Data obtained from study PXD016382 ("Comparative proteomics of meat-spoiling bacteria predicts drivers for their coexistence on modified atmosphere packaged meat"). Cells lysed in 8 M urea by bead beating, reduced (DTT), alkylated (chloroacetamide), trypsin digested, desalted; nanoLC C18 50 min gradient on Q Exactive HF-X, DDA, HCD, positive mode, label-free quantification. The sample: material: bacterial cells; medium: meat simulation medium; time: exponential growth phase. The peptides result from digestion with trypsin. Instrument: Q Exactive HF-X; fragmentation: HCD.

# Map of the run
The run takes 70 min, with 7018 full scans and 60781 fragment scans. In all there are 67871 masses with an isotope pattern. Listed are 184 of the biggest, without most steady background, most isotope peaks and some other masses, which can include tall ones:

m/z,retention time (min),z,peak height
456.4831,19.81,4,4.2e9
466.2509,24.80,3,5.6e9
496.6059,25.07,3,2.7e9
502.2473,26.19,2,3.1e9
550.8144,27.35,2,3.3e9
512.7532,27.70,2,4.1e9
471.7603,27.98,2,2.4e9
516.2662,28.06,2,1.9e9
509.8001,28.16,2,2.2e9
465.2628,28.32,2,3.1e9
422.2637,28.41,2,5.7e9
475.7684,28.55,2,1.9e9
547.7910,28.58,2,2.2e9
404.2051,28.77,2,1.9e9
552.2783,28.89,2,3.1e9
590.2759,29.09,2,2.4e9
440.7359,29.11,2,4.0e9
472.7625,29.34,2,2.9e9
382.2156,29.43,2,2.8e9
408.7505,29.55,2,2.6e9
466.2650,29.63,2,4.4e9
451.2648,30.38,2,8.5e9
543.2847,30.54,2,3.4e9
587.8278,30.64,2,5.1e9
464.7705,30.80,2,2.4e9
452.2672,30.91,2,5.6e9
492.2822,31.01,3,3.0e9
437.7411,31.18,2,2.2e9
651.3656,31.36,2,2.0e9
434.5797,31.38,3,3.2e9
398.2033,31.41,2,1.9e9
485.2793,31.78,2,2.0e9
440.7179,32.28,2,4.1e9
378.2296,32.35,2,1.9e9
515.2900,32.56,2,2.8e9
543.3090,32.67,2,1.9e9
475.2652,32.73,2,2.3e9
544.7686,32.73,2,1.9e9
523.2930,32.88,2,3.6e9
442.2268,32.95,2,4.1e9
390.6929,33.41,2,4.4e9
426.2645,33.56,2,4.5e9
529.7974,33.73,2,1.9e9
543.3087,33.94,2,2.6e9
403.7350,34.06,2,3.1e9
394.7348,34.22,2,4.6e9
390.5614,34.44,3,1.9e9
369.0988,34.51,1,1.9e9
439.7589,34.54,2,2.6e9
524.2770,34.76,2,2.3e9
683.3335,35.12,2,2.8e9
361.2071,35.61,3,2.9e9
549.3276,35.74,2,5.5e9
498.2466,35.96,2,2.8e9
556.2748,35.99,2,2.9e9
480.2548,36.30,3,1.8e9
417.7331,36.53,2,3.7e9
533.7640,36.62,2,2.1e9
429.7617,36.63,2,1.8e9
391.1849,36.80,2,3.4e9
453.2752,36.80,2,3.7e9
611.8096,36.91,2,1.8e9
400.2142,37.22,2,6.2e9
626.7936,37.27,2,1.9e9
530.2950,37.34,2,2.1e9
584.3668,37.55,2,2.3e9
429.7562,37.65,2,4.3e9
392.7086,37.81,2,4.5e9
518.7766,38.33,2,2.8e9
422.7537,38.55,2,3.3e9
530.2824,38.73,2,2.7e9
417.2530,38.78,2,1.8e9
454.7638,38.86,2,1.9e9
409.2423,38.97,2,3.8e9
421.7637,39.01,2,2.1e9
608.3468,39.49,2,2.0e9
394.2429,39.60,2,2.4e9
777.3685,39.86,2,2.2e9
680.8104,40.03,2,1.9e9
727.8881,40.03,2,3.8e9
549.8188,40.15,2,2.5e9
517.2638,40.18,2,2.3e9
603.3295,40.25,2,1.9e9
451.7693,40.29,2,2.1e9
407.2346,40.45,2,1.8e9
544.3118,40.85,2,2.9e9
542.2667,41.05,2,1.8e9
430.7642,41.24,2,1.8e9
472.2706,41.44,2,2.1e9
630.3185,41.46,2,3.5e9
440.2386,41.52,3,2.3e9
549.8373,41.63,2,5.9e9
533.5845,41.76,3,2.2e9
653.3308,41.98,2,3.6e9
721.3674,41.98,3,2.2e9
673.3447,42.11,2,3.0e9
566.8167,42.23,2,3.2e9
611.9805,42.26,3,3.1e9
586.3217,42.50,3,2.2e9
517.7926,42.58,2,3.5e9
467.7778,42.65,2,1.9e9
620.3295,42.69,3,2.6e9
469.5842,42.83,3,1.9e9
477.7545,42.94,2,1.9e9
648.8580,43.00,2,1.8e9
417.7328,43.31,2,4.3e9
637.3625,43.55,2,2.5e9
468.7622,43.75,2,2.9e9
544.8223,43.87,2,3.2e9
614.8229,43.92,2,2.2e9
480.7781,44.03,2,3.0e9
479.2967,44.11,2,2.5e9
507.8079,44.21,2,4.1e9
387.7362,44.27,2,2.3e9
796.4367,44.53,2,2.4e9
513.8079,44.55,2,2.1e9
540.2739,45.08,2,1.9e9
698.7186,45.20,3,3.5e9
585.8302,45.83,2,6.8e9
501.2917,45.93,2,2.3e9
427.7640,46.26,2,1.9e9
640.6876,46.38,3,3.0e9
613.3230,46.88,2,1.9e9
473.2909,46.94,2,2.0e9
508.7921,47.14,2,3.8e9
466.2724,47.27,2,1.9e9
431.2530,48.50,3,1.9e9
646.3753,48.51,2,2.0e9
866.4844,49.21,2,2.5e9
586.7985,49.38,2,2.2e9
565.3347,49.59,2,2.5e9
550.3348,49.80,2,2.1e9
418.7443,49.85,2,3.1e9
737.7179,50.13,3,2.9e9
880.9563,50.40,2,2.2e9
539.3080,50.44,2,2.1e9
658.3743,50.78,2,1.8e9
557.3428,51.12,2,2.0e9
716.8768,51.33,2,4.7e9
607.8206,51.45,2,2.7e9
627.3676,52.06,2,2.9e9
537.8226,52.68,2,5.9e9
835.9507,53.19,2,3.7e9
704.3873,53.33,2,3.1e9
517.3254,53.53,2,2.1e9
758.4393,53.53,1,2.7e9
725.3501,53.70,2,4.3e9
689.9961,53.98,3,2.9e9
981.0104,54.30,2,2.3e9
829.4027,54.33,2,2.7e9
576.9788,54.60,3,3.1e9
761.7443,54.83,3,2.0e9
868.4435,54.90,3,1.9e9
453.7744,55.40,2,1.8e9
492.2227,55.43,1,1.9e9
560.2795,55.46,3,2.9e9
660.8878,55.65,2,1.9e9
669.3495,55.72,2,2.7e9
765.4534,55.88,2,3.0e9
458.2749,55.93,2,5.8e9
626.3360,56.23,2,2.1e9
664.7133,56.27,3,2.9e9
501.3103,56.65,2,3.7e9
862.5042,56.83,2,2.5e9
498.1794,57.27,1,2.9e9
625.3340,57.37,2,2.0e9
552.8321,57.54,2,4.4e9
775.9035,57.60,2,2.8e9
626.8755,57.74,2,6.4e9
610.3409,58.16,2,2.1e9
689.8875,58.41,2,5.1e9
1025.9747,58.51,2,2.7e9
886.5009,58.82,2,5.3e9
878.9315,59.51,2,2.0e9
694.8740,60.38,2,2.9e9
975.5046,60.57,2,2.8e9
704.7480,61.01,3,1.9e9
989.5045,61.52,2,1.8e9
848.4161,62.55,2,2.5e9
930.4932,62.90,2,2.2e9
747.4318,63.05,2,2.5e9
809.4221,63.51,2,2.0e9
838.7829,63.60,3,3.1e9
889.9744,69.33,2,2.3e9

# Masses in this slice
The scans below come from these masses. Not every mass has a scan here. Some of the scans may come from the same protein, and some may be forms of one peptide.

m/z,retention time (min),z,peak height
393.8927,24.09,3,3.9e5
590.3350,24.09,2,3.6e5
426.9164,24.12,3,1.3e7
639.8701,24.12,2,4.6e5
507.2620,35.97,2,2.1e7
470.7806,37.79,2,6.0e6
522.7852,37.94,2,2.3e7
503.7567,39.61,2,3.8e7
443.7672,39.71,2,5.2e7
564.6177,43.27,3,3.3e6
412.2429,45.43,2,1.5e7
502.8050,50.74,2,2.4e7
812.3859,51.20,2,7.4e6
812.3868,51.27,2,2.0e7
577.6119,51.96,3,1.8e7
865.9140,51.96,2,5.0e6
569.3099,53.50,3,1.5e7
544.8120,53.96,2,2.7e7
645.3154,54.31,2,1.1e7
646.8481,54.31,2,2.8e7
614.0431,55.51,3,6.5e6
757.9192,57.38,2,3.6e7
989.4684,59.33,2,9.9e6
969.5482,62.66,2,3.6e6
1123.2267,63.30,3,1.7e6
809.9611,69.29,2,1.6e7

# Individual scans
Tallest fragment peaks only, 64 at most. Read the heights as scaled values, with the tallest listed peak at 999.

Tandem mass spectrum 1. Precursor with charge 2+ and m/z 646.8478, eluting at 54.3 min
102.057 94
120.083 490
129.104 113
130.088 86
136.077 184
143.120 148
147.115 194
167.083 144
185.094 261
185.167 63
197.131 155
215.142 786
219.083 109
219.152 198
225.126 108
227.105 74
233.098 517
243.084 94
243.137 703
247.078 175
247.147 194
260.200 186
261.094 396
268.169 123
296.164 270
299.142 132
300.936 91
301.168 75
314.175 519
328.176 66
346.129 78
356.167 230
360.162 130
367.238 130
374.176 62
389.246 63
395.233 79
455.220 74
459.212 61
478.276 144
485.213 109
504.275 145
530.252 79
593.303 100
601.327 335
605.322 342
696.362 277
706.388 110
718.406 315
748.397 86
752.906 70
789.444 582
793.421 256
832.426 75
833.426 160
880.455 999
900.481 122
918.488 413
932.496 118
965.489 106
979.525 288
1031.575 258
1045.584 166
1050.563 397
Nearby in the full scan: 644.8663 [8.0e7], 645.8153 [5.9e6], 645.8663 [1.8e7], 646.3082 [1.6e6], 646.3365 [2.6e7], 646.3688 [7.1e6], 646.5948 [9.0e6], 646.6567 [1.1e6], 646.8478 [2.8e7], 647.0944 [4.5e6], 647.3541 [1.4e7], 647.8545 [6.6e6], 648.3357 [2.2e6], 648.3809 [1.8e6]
Shortlist:
#1 ELAVSSLDSMIK (0.99)
Protein: Heat-inducible transcription repressor HrcA (hrcA, A0AB35FWH2)
Peaks accounted for: 102.057 a1, 129.104 y1-H2O, 130.088 y1-NH3, 147.115 y1, 215.142 a2, 225.126 b2-H2O, 243.137 b2, 260.200 y2, 296.164 b3-H2O, 314.175 b3, 395.233 b4-H2O, 478.276 y4, 593.303 y5, 706.388 y6, 793.421 y7, 880.455 y8, 979.525 y9, 1050.563 y10
Probable co-eluting peptide: EMLEALTDEIK (2+, m/z 646.34): 261.094 b2, 389.246 y3, 504.275 y4, 605.322 y5, 718.406 y6, 789.444 y7, 918.488 y8, 1031.575 y9

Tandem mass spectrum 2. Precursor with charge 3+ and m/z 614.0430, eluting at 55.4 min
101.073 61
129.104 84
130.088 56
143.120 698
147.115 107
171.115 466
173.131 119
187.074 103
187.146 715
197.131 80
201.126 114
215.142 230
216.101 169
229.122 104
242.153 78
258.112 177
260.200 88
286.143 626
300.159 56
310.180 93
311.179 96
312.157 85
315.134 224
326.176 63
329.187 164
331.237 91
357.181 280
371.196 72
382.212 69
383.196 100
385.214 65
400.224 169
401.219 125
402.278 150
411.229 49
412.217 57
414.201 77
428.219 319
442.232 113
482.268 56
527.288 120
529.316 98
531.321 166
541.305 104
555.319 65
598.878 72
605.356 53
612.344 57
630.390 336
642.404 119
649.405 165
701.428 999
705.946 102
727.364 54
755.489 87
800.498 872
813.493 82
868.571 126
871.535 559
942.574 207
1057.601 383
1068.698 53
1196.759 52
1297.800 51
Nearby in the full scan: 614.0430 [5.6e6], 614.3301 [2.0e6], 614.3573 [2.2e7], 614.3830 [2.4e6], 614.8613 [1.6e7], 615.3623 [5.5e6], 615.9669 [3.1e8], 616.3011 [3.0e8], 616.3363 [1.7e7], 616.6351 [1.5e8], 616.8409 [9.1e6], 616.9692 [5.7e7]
Shortlist:
#1 TLSQLTGATVLILKPER (0.99)
Protein: Heat-inducible transcription repressor HrcA (hrcA, A0AB35FWH2)
Peaks accounted for: 101.073 imm. Q, 187.146 a2, 197.131 b2-H2O, 215.142 b2, 401.219 y3, 529.316 y4, 598.878 y11^2, 642.404 y5, 649.405 y12^2, 705.946 y13^2, 755.489 y6, 813.493 y15^2, 868.571 y7, 1068.698 y9, 1196.759 y11, 1297.800 y12
Probable co-eluting peptide: GLDAAVAVEAALK (2+, m/z 614.36): 147.115 y1, 171.115 b2, 260.200 y2, 286.143 b3, 331.237 y3, 357.181 b4, 402.278 y4, 428.219 b5, 527.288 b6, 531.321 y5, 630.390 y6, 701.428 y7, 800.498 y8, 871.535 y9, 942.574 y10, 1057.601 y11

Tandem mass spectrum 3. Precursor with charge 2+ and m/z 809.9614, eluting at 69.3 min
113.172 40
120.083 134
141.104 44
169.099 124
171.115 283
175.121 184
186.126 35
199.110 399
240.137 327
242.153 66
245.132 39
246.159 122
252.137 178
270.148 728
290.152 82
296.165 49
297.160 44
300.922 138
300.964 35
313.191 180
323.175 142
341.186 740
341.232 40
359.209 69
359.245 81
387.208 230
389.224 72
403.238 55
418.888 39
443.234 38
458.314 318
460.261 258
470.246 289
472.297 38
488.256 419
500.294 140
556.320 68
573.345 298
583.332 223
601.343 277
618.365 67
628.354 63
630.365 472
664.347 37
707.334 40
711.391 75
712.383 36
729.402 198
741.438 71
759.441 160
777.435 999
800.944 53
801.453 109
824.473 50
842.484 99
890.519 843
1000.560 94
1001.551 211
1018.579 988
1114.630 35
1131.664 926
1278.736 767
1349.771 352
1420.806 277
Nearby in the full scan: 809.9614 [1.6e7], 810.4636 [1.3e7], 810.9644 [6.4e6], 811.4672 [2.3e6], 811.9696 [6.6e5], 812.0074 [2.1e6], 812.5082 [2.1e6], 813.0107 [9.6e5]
Shortlist:
#1 TPAAFLQLFGDVLAR (0.99)
Protein: Heat-inducible transcription repressor HrcA (hrcA, A0AB35FWH2)
Peaks accounted for: 120.083 imm. F, 141.104 internal PA-CO, 169.099 internal PA, 171.115 a2, 175.121 y1, 199.110 b2, 240.137 internal PAA, 242.153 a3, 246.159 y2, 252.137 b3-H2O, 270.148 b3, 290.152 internal AAF, 313.191 a4, 323.175 b4-H2O, 341.186 b4, 341.232 y3-H2O, 359.245 y3, 387.208 internal PAAF, 389.224 y7^2, 403.238 internal AAFL, 458.314 y4, 460.261 a5, 470.246 b5-H2O, 488.256 b5, 500.294 internal PAAFL, 556.320 y5-NH3, 573.345 y5, 583.332 b6-H2O, 601.343 b6, 628.354 internal PAAFLQ, 630.365 y6, 711.391 b7-H2O, 729.402 b7, 759.441 y14^2, 777.435 y7, 801.453 parent-NH3^2, 824.473 b8-H2O, 842.484 b8, 890.519 y8, 1000.560 y9-H2O, 1001.551 y9-NH3, 1018.579 y9, 1114.630 y10-NH3, 1131.664 y10, 1278.736 y11, 1349.771 y12, 1420.806 y13

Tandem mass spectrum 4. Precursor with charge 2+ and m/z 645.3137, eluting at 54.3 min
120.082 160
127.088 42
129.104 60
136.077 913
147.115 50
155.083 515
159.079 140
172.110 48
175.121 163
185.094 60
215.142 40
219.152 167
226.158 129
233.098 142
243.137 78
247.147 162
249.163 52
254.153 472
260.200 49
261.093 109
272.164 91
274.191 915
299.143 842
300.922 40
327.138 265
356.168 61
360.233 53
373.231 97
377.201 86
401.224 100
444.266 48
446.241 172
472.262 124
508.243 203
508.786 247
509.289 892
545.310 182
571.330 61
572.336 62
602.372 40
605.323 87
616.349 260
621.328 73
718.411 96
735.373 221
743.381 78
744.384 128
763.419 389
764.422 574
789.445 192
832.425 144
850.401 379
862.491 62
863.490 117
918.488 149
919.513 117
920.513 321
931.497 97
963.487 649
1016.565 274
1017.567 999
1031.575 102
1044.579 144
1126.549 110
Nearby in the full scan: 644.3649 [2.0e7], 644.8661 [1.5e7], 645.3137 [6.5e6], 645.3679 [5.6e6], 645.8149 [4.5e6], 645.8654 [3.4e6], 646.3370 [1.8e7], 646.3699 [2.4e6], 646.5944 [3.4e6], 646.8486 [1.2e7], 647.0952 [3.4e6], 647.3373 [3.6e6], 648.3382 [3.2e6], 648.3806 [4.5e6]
Shortlist:
#1 YYLDNLMMAR (0.99)
Protein: Heat-inducible transcription repressor HrcA (hrcA, A0AB35FWH2)
Peaks accounted for: 136.077 imm. Y, 175.121 y1, 299.143 a2, 327.138 b2, 377.201 y3, 508.243 y4, 621.328 y5, 735.373 y6, 850.401 y7, 963.487 y8, 1126.549 y9
Probable co-eluting peptide: TGIPGVFAVGDVR (2+, m/z 644.36): 159.079 b2, 272.164 b3, 274.191 y2, 446.241 y4, 545.310 y5, 616.349 y6, 763.419 y7, 862.491 y8, 919.513 y9, 1016.565 y10

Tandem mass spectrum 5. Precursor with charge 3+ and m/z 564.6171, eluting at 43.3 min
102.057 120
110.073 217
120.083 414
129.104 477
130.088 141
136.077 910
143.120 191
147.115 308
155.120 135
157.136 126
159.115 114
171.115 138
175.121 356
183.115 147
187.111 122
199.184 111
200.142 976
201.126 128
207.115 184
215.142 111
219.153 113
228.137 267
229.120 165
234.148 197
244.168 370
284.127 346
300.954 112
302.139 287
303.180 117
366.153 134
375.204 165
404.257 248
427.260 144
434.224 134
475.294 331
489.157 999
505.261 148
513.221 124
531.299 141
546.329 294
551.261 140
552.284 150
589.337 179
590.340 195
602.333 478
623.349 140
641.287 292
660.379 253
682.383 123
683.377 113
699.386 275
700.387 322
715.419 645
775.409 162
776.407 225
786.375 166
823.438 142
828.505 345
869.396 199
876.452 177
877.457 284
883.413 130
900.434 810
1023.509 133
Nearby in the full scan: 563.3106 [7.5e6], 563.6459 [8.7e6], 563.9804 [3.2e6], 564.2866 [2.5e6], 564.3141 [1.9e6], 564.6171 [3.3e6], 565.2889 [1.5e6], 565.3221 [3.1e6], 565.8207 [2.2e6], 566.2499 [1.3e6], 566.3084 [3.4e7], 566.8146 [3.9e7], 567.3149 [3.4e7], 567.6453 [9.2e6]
Shortlist:
#1 NNHFQLDYNAAGLSK (0.99)
Protein: Histidinol-phosphatase (hisJ, A0AB35FY73)
Peaks accounted for: 110.073 imm. H, 120.083 imm. F, 129.104 y1-H2O, 130.088 y1-NH3, 136.077 imm. Y, 147.115 y1, 234.148 y2, 366.153 b3, 404.257 y4, 475.294 y5, 513.221 b4, 546.329 y6, 641.287 b5, 660.379 y7, 823.438 y8, 869.396 b7

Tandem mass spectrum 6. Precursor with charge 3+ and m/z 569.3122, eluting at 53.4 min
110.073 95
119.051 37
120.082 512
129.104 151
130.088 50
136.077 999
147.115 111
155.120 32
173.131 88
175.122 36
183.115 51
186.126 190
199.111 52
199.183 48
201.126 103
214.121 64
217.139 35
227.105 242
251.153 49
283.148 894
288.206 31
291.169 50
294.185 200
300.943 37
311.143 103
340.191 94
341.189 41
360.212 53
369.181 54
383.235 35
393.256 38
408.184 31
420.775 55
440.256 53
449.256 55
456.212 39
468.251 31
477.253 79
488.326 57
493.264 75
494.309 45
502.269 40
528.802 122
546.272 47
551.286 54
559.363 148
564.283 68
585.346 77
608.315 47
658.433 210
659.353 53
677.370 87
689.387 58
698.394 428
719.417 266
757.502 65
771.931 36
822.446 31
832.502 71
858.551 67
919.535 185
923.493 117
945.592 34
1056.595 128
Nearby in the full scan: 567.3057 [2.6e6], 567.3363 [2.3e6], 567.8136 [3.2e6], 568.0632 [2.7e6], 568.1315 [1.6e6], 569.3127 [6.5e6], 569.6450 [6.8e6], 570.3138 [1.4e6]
Shortlist:
#1 YFPEIHSLPQTVFK (0.99)
Protein: Histidinol-phosphatase (hisJ, A0AB35FY73)
Peaks accounted for: 110.073 imm. H, 120.082 imm. F, 129.104 y1-H2O, 130.088 y1-NH3, 136.077 imm. Y, 147.115 y1, 173.131 internal SL-CO, 183.115 internal SL-H2O, 199.111 internal PE-CO, 201.126 internal SL, 227.105 internal PE, 251.153 internal IH, 283.148 a2, 294.185 y2, 311.143 b2, 340.191 internal PEI, 360.212 y6^2, 393.256 y3, 440.256 internal LPQT, 477.253 internal PEIH, 494.309 y4, 528.802 y9^2, 564.283 internal PEIHS, 585.346 y10^2, 677.370 internal PEIHSL, 689.387 y12-H2O^2, 698.394 y12^2, 719.417 y6, 771.931 y13^2, 832.502 y7, 919.535 y8, 1056.595 y9

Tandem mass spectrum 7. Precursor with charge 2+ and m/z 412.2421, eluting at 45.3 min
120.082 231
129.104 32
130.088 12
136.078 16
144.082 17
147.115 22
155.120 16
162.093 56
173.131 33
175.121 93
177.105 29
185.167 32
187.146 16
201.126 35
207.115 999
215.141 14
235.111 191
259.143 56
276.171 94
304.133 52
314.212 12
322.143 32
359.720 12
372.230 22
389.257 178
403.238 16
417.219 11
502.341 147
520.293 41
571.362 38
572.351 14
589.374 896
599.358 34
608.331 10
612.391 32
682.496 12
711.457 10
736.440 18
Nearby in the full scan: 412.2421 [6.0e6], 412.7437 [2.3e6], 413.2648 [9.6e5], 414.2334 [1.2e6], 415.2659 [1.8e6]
Shortlist:
#1 SFSLITR (0.95)
Protein: Heat-inducible transcription repressor HrcA (hrcA, A0AB35FWH2)
Peaks accounted for: 120.082 imm. F, 173.131 internal SL-CO, 175.121 y1, 187.146 internal IT-CO, 201.126 internal SL, 207.115 a2, 215.141 internal IT, 235.111 b2, 259.143 y2-NH3, 276.171 y2, 304.133 b3-H2O, 314.212 internal SLI, 322.143 b3, 359.720 y6-H2O^2, 372.230 y3-NH3, 389.257 y3, 403.238 parent-H2O^2, 417.219 b4-H2O, 502.341 y4, 571.362 y5-H2O, 572.351 y5-NH3, 589.374 y5, 736.440 y6

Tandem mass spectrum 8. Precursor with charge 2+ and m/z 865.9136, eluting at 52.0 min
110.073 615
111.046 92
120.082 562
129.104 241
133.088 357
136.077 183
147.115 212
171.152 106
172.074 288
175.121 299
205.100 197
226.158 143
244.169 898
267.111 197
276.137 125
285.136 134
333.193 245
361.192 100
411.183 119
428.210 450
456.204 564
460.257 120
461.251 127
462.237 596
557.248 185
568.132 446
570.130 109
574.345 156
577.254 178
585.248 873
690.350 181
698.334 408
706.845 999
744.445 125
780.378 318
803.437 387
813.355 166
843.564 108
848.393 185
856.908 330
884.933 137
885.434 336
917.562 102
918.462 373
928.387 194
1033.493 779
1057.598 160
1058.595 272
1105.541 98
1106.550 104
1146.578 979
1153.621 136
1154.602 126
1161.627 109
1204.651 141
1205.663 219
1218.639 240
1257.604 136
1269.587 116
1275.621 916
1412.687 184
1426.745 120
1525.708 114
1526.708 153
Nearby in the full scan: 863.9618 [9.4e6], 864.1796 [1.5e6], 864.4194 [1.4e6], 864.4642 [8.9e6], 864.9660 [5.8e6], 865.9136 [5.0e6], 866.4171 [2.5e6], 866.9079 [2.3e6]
Shortlist:
#1 GNFHEIDDLLDESAR (0.99)
Protein: Heat-inducible transcription repressor HrcA (hrcA, A0AB35FWH2)
Peaks accounted for: 110.073 imm. H, 120.082 imm. F, 172.074 b2, 175.121 y1, 267.111 internal HE, 285.136 internal FH, 333.193 y3, 428.210 a4, 456.204 b4, 462.237 y4, 585.248 b5, 690.350 y6, 698.334 b6, 706.845 y12^2, 780.378 y13^2, 803.437 y7, 813.355 b7, 856.908 parent-H2O^2, 918.462 y8, 928.387 b8, 1033.493 y9, 1146.578 y10, 1257.604 y11-H2O, 1269.587 b11, 1275.621 y11, 1412.687 y12

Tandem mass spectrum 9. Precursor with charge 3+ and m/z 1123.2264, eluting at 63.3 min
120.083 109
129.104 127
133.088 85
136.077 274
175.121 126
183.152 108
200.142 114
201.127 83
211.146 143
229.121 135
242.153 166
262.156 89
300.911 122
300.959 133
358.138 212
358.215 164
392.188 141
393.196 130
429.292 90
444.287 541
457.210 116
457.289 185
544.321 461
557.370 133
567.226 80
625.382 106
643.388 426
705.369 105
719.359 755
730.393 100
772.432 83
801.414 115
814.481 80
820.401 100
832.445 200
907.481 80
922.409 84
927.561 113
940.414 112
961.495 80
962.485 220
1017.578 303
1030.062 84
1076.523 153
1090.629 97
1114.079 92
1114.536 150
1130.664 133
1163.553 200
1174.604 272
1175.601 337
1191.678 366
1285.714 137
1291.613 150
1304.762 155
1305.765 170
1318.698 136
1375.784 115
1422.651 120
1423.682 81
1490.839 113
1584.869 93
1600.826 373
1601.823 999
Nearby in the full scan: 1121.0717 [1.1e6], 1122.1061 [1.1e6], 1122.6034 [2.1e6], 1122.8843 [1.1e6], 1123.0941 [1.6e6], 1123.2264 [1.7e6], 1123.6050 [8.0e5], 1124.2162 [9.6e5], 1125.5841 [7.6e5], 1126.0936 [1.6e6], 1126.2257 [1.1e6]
Shortlist:
#1 YIN(+0.98)DQTNGKPVLEVLQMMQSDELPTQMSR at M+1 (0.60)
#2 YINDQTN(+0.98)GKPVLEVLQMMQSDELPTQMSR at M+1 (0.25)
Protein: Heat-inducible transcription repressor HrcA (hrcA, A0AB35FWH2)
Peaks accounted for under the best match: 136.077 imm. Y, 175.121 y1, 262.156 y2, 392.188 b3, 393.196 y3, 719.359 y6, 832.445 y7, 907.481 b16^2, 961.495 y8, 1076.523 y9, 1114.536 b10-H2O, 1163.553 y10, 1291.613 y11, 1422.651 y12

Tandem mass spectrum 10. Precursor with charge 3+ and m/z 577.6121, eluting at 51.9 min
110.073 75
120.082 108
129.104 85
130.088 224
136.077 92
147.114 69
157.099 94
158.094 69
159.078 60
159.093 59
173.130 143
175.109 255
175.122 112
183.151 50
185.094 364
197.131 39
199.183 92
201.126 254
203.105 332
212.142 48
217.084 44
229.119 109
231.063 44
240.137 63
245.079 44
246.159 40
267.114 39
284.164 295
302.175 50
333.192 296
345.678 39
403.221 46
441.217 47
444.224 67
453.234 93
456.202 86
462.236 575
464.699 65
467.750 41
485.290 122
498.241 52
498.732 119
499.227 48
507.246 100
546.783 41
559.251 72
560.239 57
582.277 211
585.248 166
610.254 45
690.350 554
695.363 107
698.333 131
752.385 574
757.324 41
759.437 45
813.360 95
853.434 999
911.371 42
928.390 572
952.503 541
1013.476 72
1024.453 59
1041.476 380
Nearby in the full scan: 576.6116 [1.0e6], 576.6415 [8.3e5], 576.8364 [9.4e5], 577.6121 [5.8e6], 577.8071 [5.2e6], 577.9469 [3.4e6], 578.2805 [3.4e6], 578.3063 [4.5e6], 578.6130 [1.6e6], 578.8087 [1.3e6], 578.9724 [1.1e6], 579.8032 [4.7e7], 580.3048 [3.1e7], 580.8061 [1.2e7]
The same neutral mass as scan 8, in a different charge state and at about the same time. The peaks in common include that scan's b5, b6, b7, b8, y1, y3, y4 and y6.
Shortlist:
#1 GNFHEIDDLLDESAR (0.99)
Protein: Heat-inducible transcription repressor HrcA (hrcA, A0AB35FWH2)
Peaks accounted for: 110.073 imm. H, 120.082 imm. F, 158.094 y1-NH3, 175.122 y1, 246.159 y2, 333.192 y3, 345.678 y6^2, 444.224 y4-H2O, 456.202 b4, 462.236 y4, 464.699 b8^2, 559.251 y5-H2O, 560.239 y5-NH3, 585.248 b5, 690.350 y6, 698.333 b6, 813.360 b7, 911.371 b8-NH3, 928.390 b8, 1013.476 a9, 1024.453 b9-NH3, 1041.476 b9

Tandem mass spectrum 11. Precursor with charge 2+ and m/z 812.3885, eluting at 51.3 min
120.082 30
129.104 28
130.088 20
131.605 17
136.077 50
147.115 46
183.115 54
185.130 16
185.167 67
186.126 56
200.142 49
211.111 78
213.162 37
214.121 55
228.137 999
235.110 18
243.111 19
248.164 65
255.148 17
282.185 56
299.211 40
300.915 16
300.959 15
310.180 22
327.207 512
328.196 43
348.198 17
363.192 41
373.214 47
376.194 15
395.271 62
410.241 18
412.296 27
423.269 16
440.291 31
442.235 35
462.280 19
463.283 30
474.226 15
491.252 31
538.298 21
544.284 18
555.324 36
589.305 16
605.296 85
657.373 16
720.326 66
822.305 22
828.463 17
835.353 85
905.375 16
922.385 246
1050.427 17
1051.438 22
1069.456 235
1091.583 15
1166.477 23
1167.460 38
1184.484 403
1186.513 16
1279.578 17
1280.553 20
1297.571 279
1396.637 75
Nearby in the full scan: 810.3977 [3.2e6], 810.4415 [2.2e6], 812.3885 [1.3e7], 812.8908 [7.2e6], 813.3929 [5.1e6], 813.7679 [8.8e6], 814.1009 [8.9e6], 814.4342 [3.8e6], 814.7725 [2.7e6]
Shortlist:
#1 LNVLDFSDDNQDTK (0.99)
Protein: Heat-inducible transcription repressor HrcA (hrcA, A0AB35FWH2)
Peaks accounted for: 120.082 imm. F, 129.104 y1-H2O, 130.088 y1-NH3, 147.115 y1, 185.167 internal VL-CO, 186.126 internal NV-CO, 200.142 a2, 211.111 b2-NH3, 213.162 internal VL, 214.121 internal NV, 228.137 b2, 235.110 internal FS, 243.111 internal NQ, 248.164 y2, 299.211 a3, 310.180 b3-NH3, 327.207 b3, 363.192 y3, 376.194 internal LDF, 412.296 a4, 423.269 b4-NH3, 440.291 b4, 442.235 internal NVLD, 474.226 y4-NH3, 491.252 y4, 538.298 b5-NH3, 555.324 b5, 605.296 y5, 720.326 y6, 835.353 y7, 922.385 y8, 1051.438 y9-H2O, 1069.456 y9, 1166.477 y10-H2O, 1167.460 y10-NH3, 1184.484 y10, 1280.553 y11-NH3, 1297.571 y11, 1396.637 y12

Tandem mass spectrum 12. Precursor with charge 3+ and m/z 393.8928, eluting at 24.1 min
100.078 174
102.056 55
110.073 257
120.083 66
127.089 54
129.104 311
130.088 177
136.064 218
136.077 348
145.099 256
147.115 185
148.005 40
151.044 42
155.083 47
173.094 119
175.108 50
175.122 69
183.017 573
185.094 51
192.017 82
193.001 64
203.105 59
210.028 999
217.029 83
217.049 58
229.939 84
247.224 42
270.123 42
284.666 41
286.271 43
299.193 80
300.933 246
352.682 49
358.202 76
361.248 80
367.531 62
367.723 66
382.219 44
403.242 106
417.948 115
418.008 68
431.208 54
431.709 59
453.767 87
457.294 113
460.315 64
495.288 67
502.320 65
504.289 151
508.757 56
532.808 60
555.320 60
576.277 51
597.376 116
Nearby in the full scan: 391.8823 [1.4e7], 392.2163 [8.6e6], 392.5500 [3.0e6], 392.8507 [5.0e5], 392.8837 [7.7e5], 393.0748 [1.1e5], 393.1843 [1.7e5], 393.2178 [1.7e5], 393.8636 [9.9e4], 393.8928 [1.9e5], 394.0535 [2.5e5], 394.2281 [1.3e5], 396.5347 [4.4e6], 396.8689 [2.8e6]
Shortlist:
#1 ATTTAHHVTIK (0.99)
Protein: Heat-inducible transcription repressor HrcA (hrcA, A0AB35FWH2)
Peaks accounted for: 110.073 imm. H, 129.104 y1-H2O, 130.088 y1-NH3, 145.099 a2, 147.115 y1, 155.083 b2-H2O, 173.094 b2, 299.193 y5^2, 361.248 y3, 367.723 y6^2, 403.242 y7^2, 453.767 y8^2, 460.315 y4, 495.288 y9-H2O^2, 504.289 y9^2, 597.376 y5

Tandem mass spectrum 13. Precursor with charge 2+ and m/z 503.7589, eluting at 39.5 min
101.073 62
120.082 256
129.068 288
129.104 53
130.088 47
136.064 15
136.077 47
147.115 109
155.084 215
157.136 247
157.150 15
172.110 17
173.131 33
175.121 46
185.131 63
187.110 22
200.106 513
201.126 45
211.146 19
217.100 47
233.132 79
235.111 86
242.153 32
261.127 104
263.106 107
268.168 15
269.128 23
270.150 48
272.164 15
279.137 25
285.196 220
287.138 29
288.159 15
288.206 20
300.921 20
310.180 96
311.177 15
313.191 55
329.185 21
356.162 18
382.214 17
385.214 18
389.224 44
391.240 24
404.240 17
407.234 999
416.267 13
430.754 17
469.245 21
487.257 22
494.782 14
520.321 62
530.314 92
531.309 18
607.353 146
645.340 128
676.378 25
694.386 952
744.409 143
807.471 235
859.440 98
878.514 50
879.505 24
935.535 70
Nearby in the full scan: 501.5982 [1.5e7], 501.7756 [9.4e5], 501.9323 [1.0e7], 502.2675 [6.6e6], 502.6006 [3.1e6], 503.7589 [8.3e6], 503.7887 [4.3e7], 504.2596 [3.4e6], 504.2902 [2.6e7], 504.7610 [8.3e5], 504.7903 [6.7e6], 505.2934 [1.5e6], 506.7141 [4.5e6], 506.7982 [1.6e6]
Shortlist:
#1 FDVDNQLR (0.99)
Protein: Histidinol-phosphatase (hisJ, A0AB35FY73)
Peaks accounted for: 101.073 imm. Q, 120.082 imm. F, 175.121 y1, 235.111 a2, 263.106 b2, 288.206 y2, 416.267 y3, 530.314 y4, 645.340 y5, 744.409 y6, 859.440 y7
Probable co-eluting peptide: AGAISSIPYK (2+, m/z 503.79): 129.068 b2, 147.115 y1, 200.106 b3, 310.180 y2, 313.191 b4, 407.234 y3, 487.257 b6, 520.321 y4, 607.353 y5, 694.386 y6, 807.471 y7, 878.514 y8, 935.535 y9

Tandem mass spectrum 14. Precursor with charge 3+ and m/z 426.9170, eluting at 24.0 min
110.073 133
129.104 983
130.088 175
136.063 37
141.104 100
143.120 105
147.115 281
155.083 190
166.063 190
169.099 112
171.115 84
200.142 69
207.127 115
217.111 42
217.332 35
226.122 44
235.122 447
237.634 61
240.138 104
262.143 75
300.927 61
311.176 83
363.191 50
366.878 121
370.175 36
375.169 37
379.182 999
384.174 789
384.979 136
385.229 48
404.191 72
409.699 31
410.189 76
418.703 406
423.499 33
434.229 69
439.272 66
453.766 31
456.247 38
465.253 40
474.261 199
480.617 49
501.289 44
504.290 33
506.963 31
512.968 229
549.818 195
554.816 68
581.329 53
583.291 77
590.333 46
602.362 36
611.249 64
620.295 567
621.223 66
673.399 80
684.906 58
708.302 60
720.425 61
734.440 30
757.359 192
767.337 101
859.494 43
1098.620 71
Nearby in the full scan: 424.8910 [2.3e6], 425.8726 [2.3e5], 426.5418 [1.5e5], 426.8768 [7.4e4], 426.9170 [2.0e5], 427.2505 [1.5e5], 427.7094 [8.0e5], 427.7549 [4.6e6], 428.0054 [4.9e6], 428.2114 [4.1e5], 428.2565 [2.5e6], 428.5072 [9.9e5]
Against scan 12, the neutral mass is about 99.07 Da heavier. The two peak together, so the shorter may have broken off the longer in the ion source. Recurring here: scan 12's y1, y8^2 and y9^2.
Shortlist:
#1 VATTTAHHVTIK (0.90)
Protein: Heat-inducible transcription repressor HrcA (hrcA, A0AB35FWH2)
Peaks accounted for: 110.073 imm. H, 129.104 y1-H2O, 130.088 y1-NH3, 143.120 a2, 147.115 y1, 171.115 b2, 453.766 y8^2, 456.247 b5-H2O, 474.261 b5, 504.290 y9^2, 554.816 y10^2, 581.329 y11-H2O^2, 590.333 y11^2, 734.440 y6

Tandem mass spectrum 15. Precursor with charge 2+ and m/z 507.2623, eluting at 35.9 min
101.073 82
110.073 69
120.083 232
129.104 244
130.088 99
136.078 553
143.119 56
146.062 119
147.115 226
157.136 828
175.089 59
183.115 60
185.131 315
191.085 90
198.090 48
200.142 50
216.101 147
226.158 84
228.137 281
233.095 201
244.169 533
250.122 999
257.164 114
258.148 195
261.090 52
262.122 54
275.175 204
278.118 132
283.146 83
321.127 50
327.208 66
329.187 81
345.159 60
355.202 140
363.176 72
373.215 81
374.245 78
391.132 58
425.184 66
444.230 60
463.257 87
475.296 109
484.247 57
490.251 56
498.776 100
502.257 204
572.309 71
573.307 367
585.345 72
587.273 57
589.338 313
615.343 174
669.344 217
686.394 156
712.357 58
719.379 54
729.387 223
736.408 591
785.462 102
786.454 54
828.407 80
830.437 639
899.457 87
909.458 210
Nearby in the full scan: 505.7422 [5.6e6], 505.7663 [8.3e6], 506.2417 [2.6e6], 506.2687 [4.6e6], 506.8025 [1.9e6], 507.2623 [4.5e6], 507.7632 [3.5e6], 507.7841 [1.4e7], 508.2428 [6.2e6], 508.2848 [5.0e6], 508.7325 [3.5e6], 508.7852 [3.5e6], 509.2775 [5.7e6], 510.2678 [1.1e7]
Shortlist:
#1 NYFNTVQK (0.99)
Protein: Histidinol-phosphatase (hisJ, A0AB35FY73)
Peaks accounted for: 101.073 imm. Q, 120.083 imm. F, 129.104 y1-H2O, 130.088 y1-NH3, 136.078 imm. Y, 147.115 y1, 250.122 a2, 257.164 y2-H2O, 258.148 y2-NH3, 261.090 b2-NH3, 275.175 y2, 278.118 b2, 329.187 internal TVQ, 374.245 y3, 425.184 b3, 475.296 y4, 572.309 y5-NH3, 589.338 y5, 719.379 y6-NH3, 736.408 y6

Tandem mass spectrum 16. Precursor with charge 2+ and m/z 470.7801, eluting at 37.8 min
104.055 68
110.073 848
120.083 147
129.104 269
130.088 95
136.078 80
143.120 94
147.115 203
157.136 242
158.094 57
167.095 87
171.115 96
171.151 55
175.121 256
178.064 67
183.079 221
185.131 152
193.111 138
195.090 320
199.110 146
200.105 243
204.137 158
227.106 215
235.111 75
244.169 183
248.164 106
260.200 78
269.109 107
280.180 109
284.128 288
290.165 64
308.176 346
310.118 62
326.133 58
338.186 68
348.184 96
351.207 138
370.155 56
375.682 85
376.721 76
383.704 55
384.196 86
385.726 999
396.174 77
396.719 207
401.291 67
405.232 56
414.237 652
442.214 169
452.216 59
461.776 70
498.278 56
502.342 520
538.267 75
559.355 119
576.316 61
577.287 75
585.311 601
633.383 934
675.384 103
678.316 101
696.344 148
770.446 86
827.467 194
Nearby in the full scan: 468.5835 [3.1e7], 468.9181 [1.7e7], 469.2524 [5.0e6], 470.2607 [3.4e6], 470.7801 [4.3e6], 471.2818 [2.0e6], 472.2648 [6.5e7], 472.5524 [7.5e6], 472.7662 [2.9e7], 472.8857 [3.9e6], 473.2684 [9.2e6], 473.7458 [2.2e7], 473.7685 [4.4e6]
Shortlist:
#1 IGHMTLIR (0.99)
Protein: Histidinol-phosphatase (hisJ, A0AB35FY73)
Peaks accounted for: 104.055 imm. M, 110.073 imm. H, 143.120 a2, 158.094 y1-NH3, 167.095 internal GH-CO, 171.115 b2, 175.121 y1, 195.090 internal GH, 269.109 internal HM, 280.180 a3, 290.165 b3-H2O, 308.176 b3, 326.133 internal GHM, 376.721 y6-H2O^2, 385.726 y6^2, 401.291 y3, 405.232 y7-H2O^2, 414.237 y7^2, 461.776 parent-H2O^2, 502.342 y4, 633.383 y5, 770.446 y6, 827.467 y7

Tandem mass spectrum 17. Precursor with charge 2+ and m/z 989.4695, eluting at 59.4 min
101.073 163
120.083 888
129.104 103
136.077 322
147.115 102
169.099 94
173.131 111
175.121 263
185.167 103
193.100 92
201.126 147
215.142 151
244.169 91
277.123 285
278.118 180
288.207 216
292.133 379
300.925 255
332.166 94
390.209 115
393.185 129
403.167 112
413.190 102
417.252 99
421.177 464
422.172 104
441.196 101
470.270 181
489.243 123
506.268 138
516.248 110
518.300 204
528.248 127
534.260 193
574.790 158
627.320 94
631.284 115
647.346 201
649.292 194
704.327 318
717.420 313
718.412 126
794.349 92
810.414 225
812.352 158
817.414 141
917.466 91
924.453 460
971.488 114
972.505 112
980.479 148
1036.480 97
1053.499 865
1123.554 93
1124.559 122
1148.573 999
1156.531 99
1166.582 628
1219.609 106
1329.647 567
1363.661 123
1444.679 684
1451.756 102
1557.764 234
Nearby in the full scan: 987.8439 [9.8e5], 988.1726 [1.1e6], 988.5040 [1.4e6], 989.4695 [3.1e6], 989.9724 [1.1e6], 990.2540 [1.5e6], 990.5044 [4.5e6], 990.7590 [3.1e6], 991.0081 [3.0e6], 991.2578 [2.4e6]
Shortlist:
#1 SGFELDYLENYETELR (0.99)
Protein: Histidinol-phosphatase (hisJ, A0AB35FY73)
Peaks accounted for: 120.083 imm. F, 136.077 imm. Y, 175.121 y1, 277.123 internal FE, 278.118 internal NY, 288.207 y2, 292.133 b3, 390.209 internal FEL, 393.185 a4, 403.167 b4-H2O, 417.252 y3, 421.177 b4, 506.268 a5, 516.248 b5-H2O, 518.300 y4, 534.260 b5, 574.790 y9-H2O^2, 631.284 b6-H2O, 647.346 y5, 649.292 b6, 794.349 b7-H2O, 810.414 y6, 812.352 b7, 924.453 y7, 1036.480 b9-H2O, 1053.499 y8, 1148.573 y9-H2O, 1166.582 y9, 1329.647 y10, 1444.679 y11, 1557.764 y12

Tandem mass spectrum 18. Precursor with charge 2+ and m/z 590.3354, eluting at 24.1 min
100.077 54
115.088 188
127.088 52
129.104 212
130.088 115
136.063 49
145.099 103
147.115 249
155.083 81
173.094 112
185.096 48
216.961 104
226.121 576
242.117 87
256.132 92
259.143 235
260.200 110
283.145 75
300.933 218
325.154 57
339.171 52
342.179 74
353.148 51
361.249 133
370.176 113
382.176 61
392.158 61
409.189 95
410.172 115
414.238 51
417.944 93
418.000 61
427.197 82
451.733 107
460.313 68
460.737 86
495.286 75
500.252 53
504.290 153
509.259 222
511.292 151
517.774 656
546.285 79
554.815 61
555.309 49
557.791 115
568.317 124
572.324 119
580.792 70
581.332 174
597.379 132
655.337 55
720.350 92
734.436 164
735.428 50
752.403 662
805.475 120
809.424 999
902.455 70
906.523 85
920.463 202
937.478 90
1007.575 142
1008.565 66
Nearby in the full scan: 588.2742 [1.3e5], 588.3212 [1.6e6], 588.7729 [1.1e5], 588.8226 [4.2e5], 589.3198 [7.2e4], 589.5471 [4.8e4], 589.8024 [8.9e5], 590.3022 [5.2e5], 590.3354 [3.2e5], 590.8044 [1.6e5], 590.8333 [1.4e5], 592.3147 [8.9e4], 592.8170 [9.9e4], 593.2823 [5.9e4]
Same neutral mass as scan 12, in a different charge state and at about the same time. The peaks in common include that scan's b2, y1, y3, y4, y5 and y9^2.
Shortlist:
#1 ATTTAHHVTIK (0.99)
Protein: Heat-inducible transcription repressor HrcA (hrcA, A0AB35FWH2)
Peaks accounted for: 129.104 y1-H2O, 130.088 y1-NH3, 145.099 a2, 147.115 y1, 155.083 b2-H2O, 173.094 b2, 256.132 b3-H2O, 260.200 y2, 283.145 b6-H2O^2, 361.249 y3, 451.733 b9-H2O^2, 460.313 y4, 460.737 b9^2, 495.286 y9-H2O^2, 504.290 y9^2, 554.815 y10^2, 581.332 parent-H2O^2, 597.379 y5, 720.350 b7, 734.436 y6, 805.475 y7, 902.455 b9-H2O, 906.523 y8, 920.463 b9, 1007.575 y9

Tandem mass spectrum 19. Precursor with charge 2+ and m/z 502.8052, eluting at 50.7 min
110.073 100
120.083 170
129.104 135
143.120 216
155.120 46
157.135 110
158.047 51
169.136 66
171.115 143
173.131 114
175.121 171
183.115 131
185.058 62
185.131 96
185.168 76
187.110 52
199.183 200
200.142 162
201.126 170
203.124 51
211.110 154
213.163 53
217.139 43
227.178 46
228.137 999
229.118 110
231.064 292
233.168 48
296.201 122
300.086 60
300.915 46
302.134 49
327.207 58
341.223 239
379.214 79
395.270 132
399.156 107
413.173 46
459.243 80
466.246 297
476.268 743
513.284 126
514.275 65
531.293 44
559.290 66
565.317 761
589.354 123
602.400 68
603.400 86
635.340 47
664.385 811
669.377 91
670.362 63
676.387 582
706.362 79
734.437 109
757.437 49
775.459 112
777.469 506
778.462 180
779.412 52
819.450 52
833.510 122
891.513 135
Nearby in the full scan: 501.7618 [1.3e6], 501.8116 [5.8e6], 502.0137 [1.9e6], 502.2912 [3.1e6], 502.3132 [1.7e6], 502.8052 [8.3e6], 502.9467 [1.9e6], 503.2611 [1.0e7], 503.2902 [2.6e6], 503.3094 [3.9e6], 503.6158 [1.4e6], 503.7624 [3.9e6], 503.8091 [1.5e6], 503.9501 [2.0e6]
Shortlist:
#1 LNIVVSGFR (0.99)
Protein: Heat-inducible transcription repressor HrcA (hrcA, A0AB35FWH2)
Peaks accounted for: 120.083 imm. F, 175.121 y1, 185.168 internal IV-CO, 187.110 internal VS, 200.142 a2, 211.110 b2-NH3, 213.163 internal IV, 228.137 b2, 327.207 internal NIV, 341.223 b3, 379.214 y3, 466.246 y4, 565.317 y5, 664.385 y6, 777.469 y7, 891.513 y8

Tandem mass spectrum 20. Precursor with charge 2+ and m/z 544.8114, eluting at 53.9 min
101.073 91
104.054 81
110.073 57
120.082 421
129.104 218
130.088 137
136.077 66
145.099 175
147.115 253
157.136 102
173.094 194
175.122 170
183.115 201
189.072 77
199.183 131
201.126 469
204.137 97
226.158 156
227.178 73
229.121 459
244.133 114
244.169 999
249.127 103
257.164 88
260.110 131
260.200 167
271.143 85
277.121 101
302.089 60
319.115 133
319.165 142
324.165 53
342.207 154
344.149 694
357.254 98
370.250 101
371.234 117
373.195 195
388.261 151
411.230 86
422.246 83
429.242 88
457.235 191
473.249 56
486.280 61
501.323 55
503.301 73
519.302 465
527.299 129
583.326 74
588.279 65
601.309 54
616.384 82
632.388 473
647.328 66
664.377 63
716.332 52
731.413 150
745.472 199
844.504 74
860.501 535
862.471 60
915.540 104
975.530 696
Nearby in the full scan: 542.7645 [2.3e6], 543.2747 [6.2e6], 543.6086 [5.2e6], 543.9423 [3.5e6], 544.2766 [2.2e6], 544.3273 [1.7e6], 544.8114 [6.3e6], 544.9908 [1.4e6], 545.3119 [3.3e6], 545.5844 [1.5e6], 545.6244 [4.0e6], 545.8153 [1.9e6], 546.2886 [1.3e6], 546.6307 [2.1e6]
Shortlist:
#1 IDDLLMQIK (0.99)
Protein: Histidinol-phosphatase (hisJ, A0AB35FY73)
Peaks accounted for: 101.073 imm. Q, 104.054 imm. M, 129.104 y1-H2O, 130.088 y1-NH3, 147.115 y1, 199.183 internal LL-CO, 201.126 a2, 227.178 internal LL, 229.121 b2, 260.110 internal MQ, 260.200 y2, 342.207 internal DLL, 344.149 b3, 370.250 y3-H2O, 371.234 y3-NH3, 373.195 internal LMQ, 388.261 y3, 422.246 y7-NH3^2, 429.242 a4, 457.235 b4, 473.249 internal DLLM, 486.280 internal LLMQ, 519.302 y4, 632.388 y5, 745.472 y6, 860.501 y7, 975.530 y8

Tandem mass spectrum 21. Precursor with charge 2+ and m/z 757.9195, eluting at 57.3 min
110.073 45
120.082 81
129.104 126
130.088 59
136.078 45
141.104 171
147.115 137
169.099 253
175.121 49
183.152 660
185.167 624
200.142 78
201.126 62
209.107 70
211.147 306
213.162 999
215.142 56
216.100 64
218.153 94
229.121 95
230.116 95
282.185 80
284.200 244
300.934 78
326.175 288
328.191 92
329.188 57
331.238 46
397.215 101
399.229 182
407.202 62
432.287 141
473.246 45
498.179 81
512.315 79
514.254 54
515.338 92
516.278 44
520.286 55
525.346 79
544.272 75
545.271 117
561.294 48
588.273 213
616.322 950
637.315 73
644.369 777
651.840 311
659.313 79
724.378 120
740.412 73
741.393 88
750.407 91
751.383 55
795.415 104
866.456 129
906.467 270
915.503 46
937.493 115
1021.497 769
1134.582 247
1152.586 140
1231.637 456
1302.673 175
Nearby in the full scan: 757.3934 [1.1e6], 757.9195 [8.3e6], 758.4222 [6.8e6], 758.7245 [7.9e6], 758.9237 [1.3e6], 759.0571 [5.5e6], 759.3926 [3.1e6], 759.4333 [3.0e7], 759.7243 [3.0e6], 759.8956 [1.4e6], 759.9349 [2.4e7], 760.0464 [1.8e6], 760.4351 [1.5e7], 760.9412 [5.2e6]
Shortlist:
#1 LVAPIDFDPDTLAK (0.99)
Protein: Histidinol-phosphatase (hisJ, A0AB35FY73)
Peaks accounted for: 120.082 imm. F, 129.104 y1-H2O, 130.088 y1-NH3, 141.104 internal AP-CO, 147.115 y1, 169.099 internal AP, 183.152 internal PI-CO, 185.167 a2, 200.142 y2-H2O, 201.126 y2-NH3, 211.147 internal PI, 213.162 b2, 215.142 internal TL, 218.153 y2, 229.121 internal ID, 282.185 internal API, 284.200 b3, 326.175 internal PID, 331.238 y3, 397.215 internal APID, 432.287 y4, 473.246 internal PIDF, 588.273 internal PIDFD, 616.322 y11^2, 644.369 y6, 651.840 y12^2, 741.393 y7-H2O, 906.467 y8, 1021.497 y9, 1134.582 y10, 1231.637 y11, 1302.673 y12
Probable co-eluting peptide: AHASNVGIASNVSQAAAGFLMEK (3+, m/z 758.39): 209.107 b2, 407.202 y3, 520.286 y4, 637.315 b7, 724.378 y6, 795.415 y7, 866.456 y8, 937.493 y9, 1152.586 y11

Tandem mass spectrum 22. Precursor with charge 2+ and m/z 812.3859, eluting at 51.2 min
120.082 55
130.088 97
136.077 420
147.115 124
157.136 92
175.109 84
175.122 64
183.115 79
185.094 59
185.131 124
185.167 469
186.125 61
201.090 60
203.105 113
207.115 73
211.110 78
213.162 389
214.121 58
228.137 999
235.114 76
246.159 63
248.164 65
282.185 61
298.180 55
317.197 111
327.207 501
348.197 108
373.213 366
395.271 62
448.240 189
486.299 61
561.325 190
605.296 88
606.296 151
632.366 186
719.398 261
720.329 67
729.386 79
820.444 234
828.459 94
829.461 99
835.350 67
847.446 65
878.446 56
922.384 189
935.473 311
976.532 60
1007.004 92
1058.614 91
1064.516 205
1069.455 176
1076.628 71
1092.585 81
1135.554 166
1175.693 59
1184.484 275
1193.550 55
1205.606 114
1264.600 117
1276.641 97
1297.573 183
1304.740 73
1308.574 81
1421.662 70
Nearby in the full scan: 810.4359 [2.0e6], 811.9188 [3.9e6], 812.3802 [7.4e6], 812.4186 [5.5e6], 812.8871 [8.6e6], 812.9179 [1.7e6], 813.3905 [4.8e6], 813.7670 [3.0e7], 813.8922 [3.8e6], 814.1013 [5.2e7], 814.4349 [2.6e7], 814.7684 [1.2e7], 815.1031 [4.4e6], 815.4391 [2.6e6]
Shortlist:
#1 LNVLDFSDDDQNTK (0.45)
#2 LNVLDFSDDNQDTK (0.45)
More than one peptide fits the precursor and some of the fragments.
Peaks accounted for under the best match: 120.082 imm. F, 130.088 y1-NH3, 147.115 y1, 211.110 b2-NH3, 228.137 b2, 248.164 y2, 327.207 b3, 605.296 y5, 720.329 y6, 835.350 y7, 922.384 y8, 1069.455 y9, 1184.484 y10, 1297.573 y11
Probable co-eluting peptide: LAYADNFVDQLPEK (2+, m/z 811.92): 185.131 b2, 348.197 b3, 373.213 y3, 486.299 y4, 729.386 y6, 828.459 y7

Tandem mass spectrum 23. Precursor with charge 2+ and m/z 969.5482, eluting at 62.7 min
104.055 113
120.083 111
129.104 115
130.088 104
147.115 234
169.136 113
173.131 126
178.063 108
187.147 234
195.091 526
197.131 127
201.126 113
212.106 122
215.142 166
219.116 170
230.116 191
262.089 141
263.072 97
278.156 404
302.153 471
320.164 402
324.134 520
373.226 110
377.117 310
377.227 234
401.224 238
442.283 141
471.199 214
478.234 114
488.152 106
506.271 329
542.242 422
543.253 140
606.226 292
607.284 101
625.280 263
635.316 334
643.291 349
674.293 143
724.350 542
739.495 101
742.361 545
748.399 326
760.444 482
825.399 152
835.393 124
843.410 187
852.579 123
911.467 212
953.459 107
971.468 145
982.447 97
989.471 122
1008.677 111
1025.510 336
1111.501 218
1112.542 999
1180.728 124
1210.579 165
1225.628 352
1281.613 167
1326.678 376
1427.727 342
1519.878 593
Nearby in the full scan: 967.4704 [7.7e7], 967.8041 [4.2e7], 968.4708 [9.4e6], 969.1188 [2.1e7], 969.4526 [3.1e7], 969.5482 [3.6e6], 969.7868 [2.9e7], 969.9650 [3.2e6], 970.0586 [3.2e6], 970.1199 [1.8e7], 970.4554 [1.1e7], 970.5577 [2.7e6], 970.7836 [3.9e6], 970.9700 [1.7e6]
Shortlist:
#1 AFTVPNQGDGVIALLGPIR (0.90)
Protein: Heat-inducible transcription repressor HrcA (hrcA, A0AB35FWH2)
Peaks accounted for: 120.083 imm. F, 219.116 b2, 302.153 b3-H2O, 320.164 b3, 401.224 b4-H2O, 442.283 y4, 739.495 y7, 760.444 y15^2, 852.579 y8, 1008.677 y10, 1180.728 y12, 1519.878 y15
Probable co-eluting peptide: TLEEGQAVEFEVETSDR (2+, m/z 969.96): 215.142 b2, 478.234 y4, 835.393 y7, 1111.501 y9, 1210.579 y10, 1281.613 y11

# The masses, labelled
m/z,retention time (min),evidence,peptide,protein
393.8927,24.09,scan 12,ATTTAHHVTIK,hrcA
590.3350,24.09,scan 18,ATTTAHHVTIK,hrcA
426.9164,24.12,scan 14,VATTTAHHVTIK,hrcA
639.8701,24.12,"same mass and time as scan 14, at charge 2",VATTTAHHVTIK,hrcA
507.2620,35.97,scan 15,NYFNTVQK,hisJ
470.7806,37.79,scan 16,IGHMTLIR,hisJ
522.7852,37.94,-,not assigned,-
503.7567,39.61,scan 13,FDVDNQLR,hisJ
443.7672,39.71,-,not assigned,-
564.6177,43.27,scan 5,NNHFQLDYNAAGLSK,hisJ
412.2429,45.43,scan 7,SFSLITR,hrcA
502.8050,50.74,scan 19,LNIVVSGFR,hrcA
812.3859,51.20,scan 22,LNVLDFSDDDQNTK (only a guess),-
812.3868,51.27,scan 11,LNVLDFSDDNQDTK,hrcA
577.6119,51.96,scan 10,GNFHEIDDLLDESAR,hrcA
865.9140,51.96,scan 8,GNFHEIDDLLDESAR,hrcA
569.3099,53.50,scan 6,YFPEIHSLPQTVFK,hisJ
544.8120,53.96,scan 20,IDDLLMQIK,hisJ
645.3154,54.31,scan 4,YYLDNLMMAR,hrcA
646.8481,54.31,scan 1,ELAVSSLDSMIK,hrcA
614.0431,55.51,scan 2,TLSQLTGATVLILKPER,hrcA
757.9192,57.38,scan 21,LVAPIDFDPDTLAK,hisJ
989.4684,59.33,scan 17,SGFELDYLENYETELR,hisJ
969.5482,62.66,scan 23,AFTVPNQGDGVIALLGPIR,hrcA
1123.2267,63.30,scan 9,YIN(+0.98)DQTNGKPVLEVLQMMQSDELPTQMSR at M+1 (uncertain),hrcA
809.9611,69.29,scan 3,TPAAFLQLFGDVLAR,hrcA

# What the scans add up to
- Scans 1, 2, 3, 4, 7, 8, 9, 10, 11, 12, 14, 18, 19 and 23: 12 peptides of Heat-inducible transcription repressor HrcA (hrcA, A0AB35FWH2). These scans cover residues 73-82, 98-138, 168-208, 212-226, 238-251, 269-280 and 292-317 of its 342 residues.
- Scans 5, 6, 13, 15, 16, 17, 20 and 21: 8 peptides of Histidinol-phosphatase (hisJ, A0AB35FY73). These scans cover residues 91-106, 132-167, 183-190 and 201-232 of its 283 residues.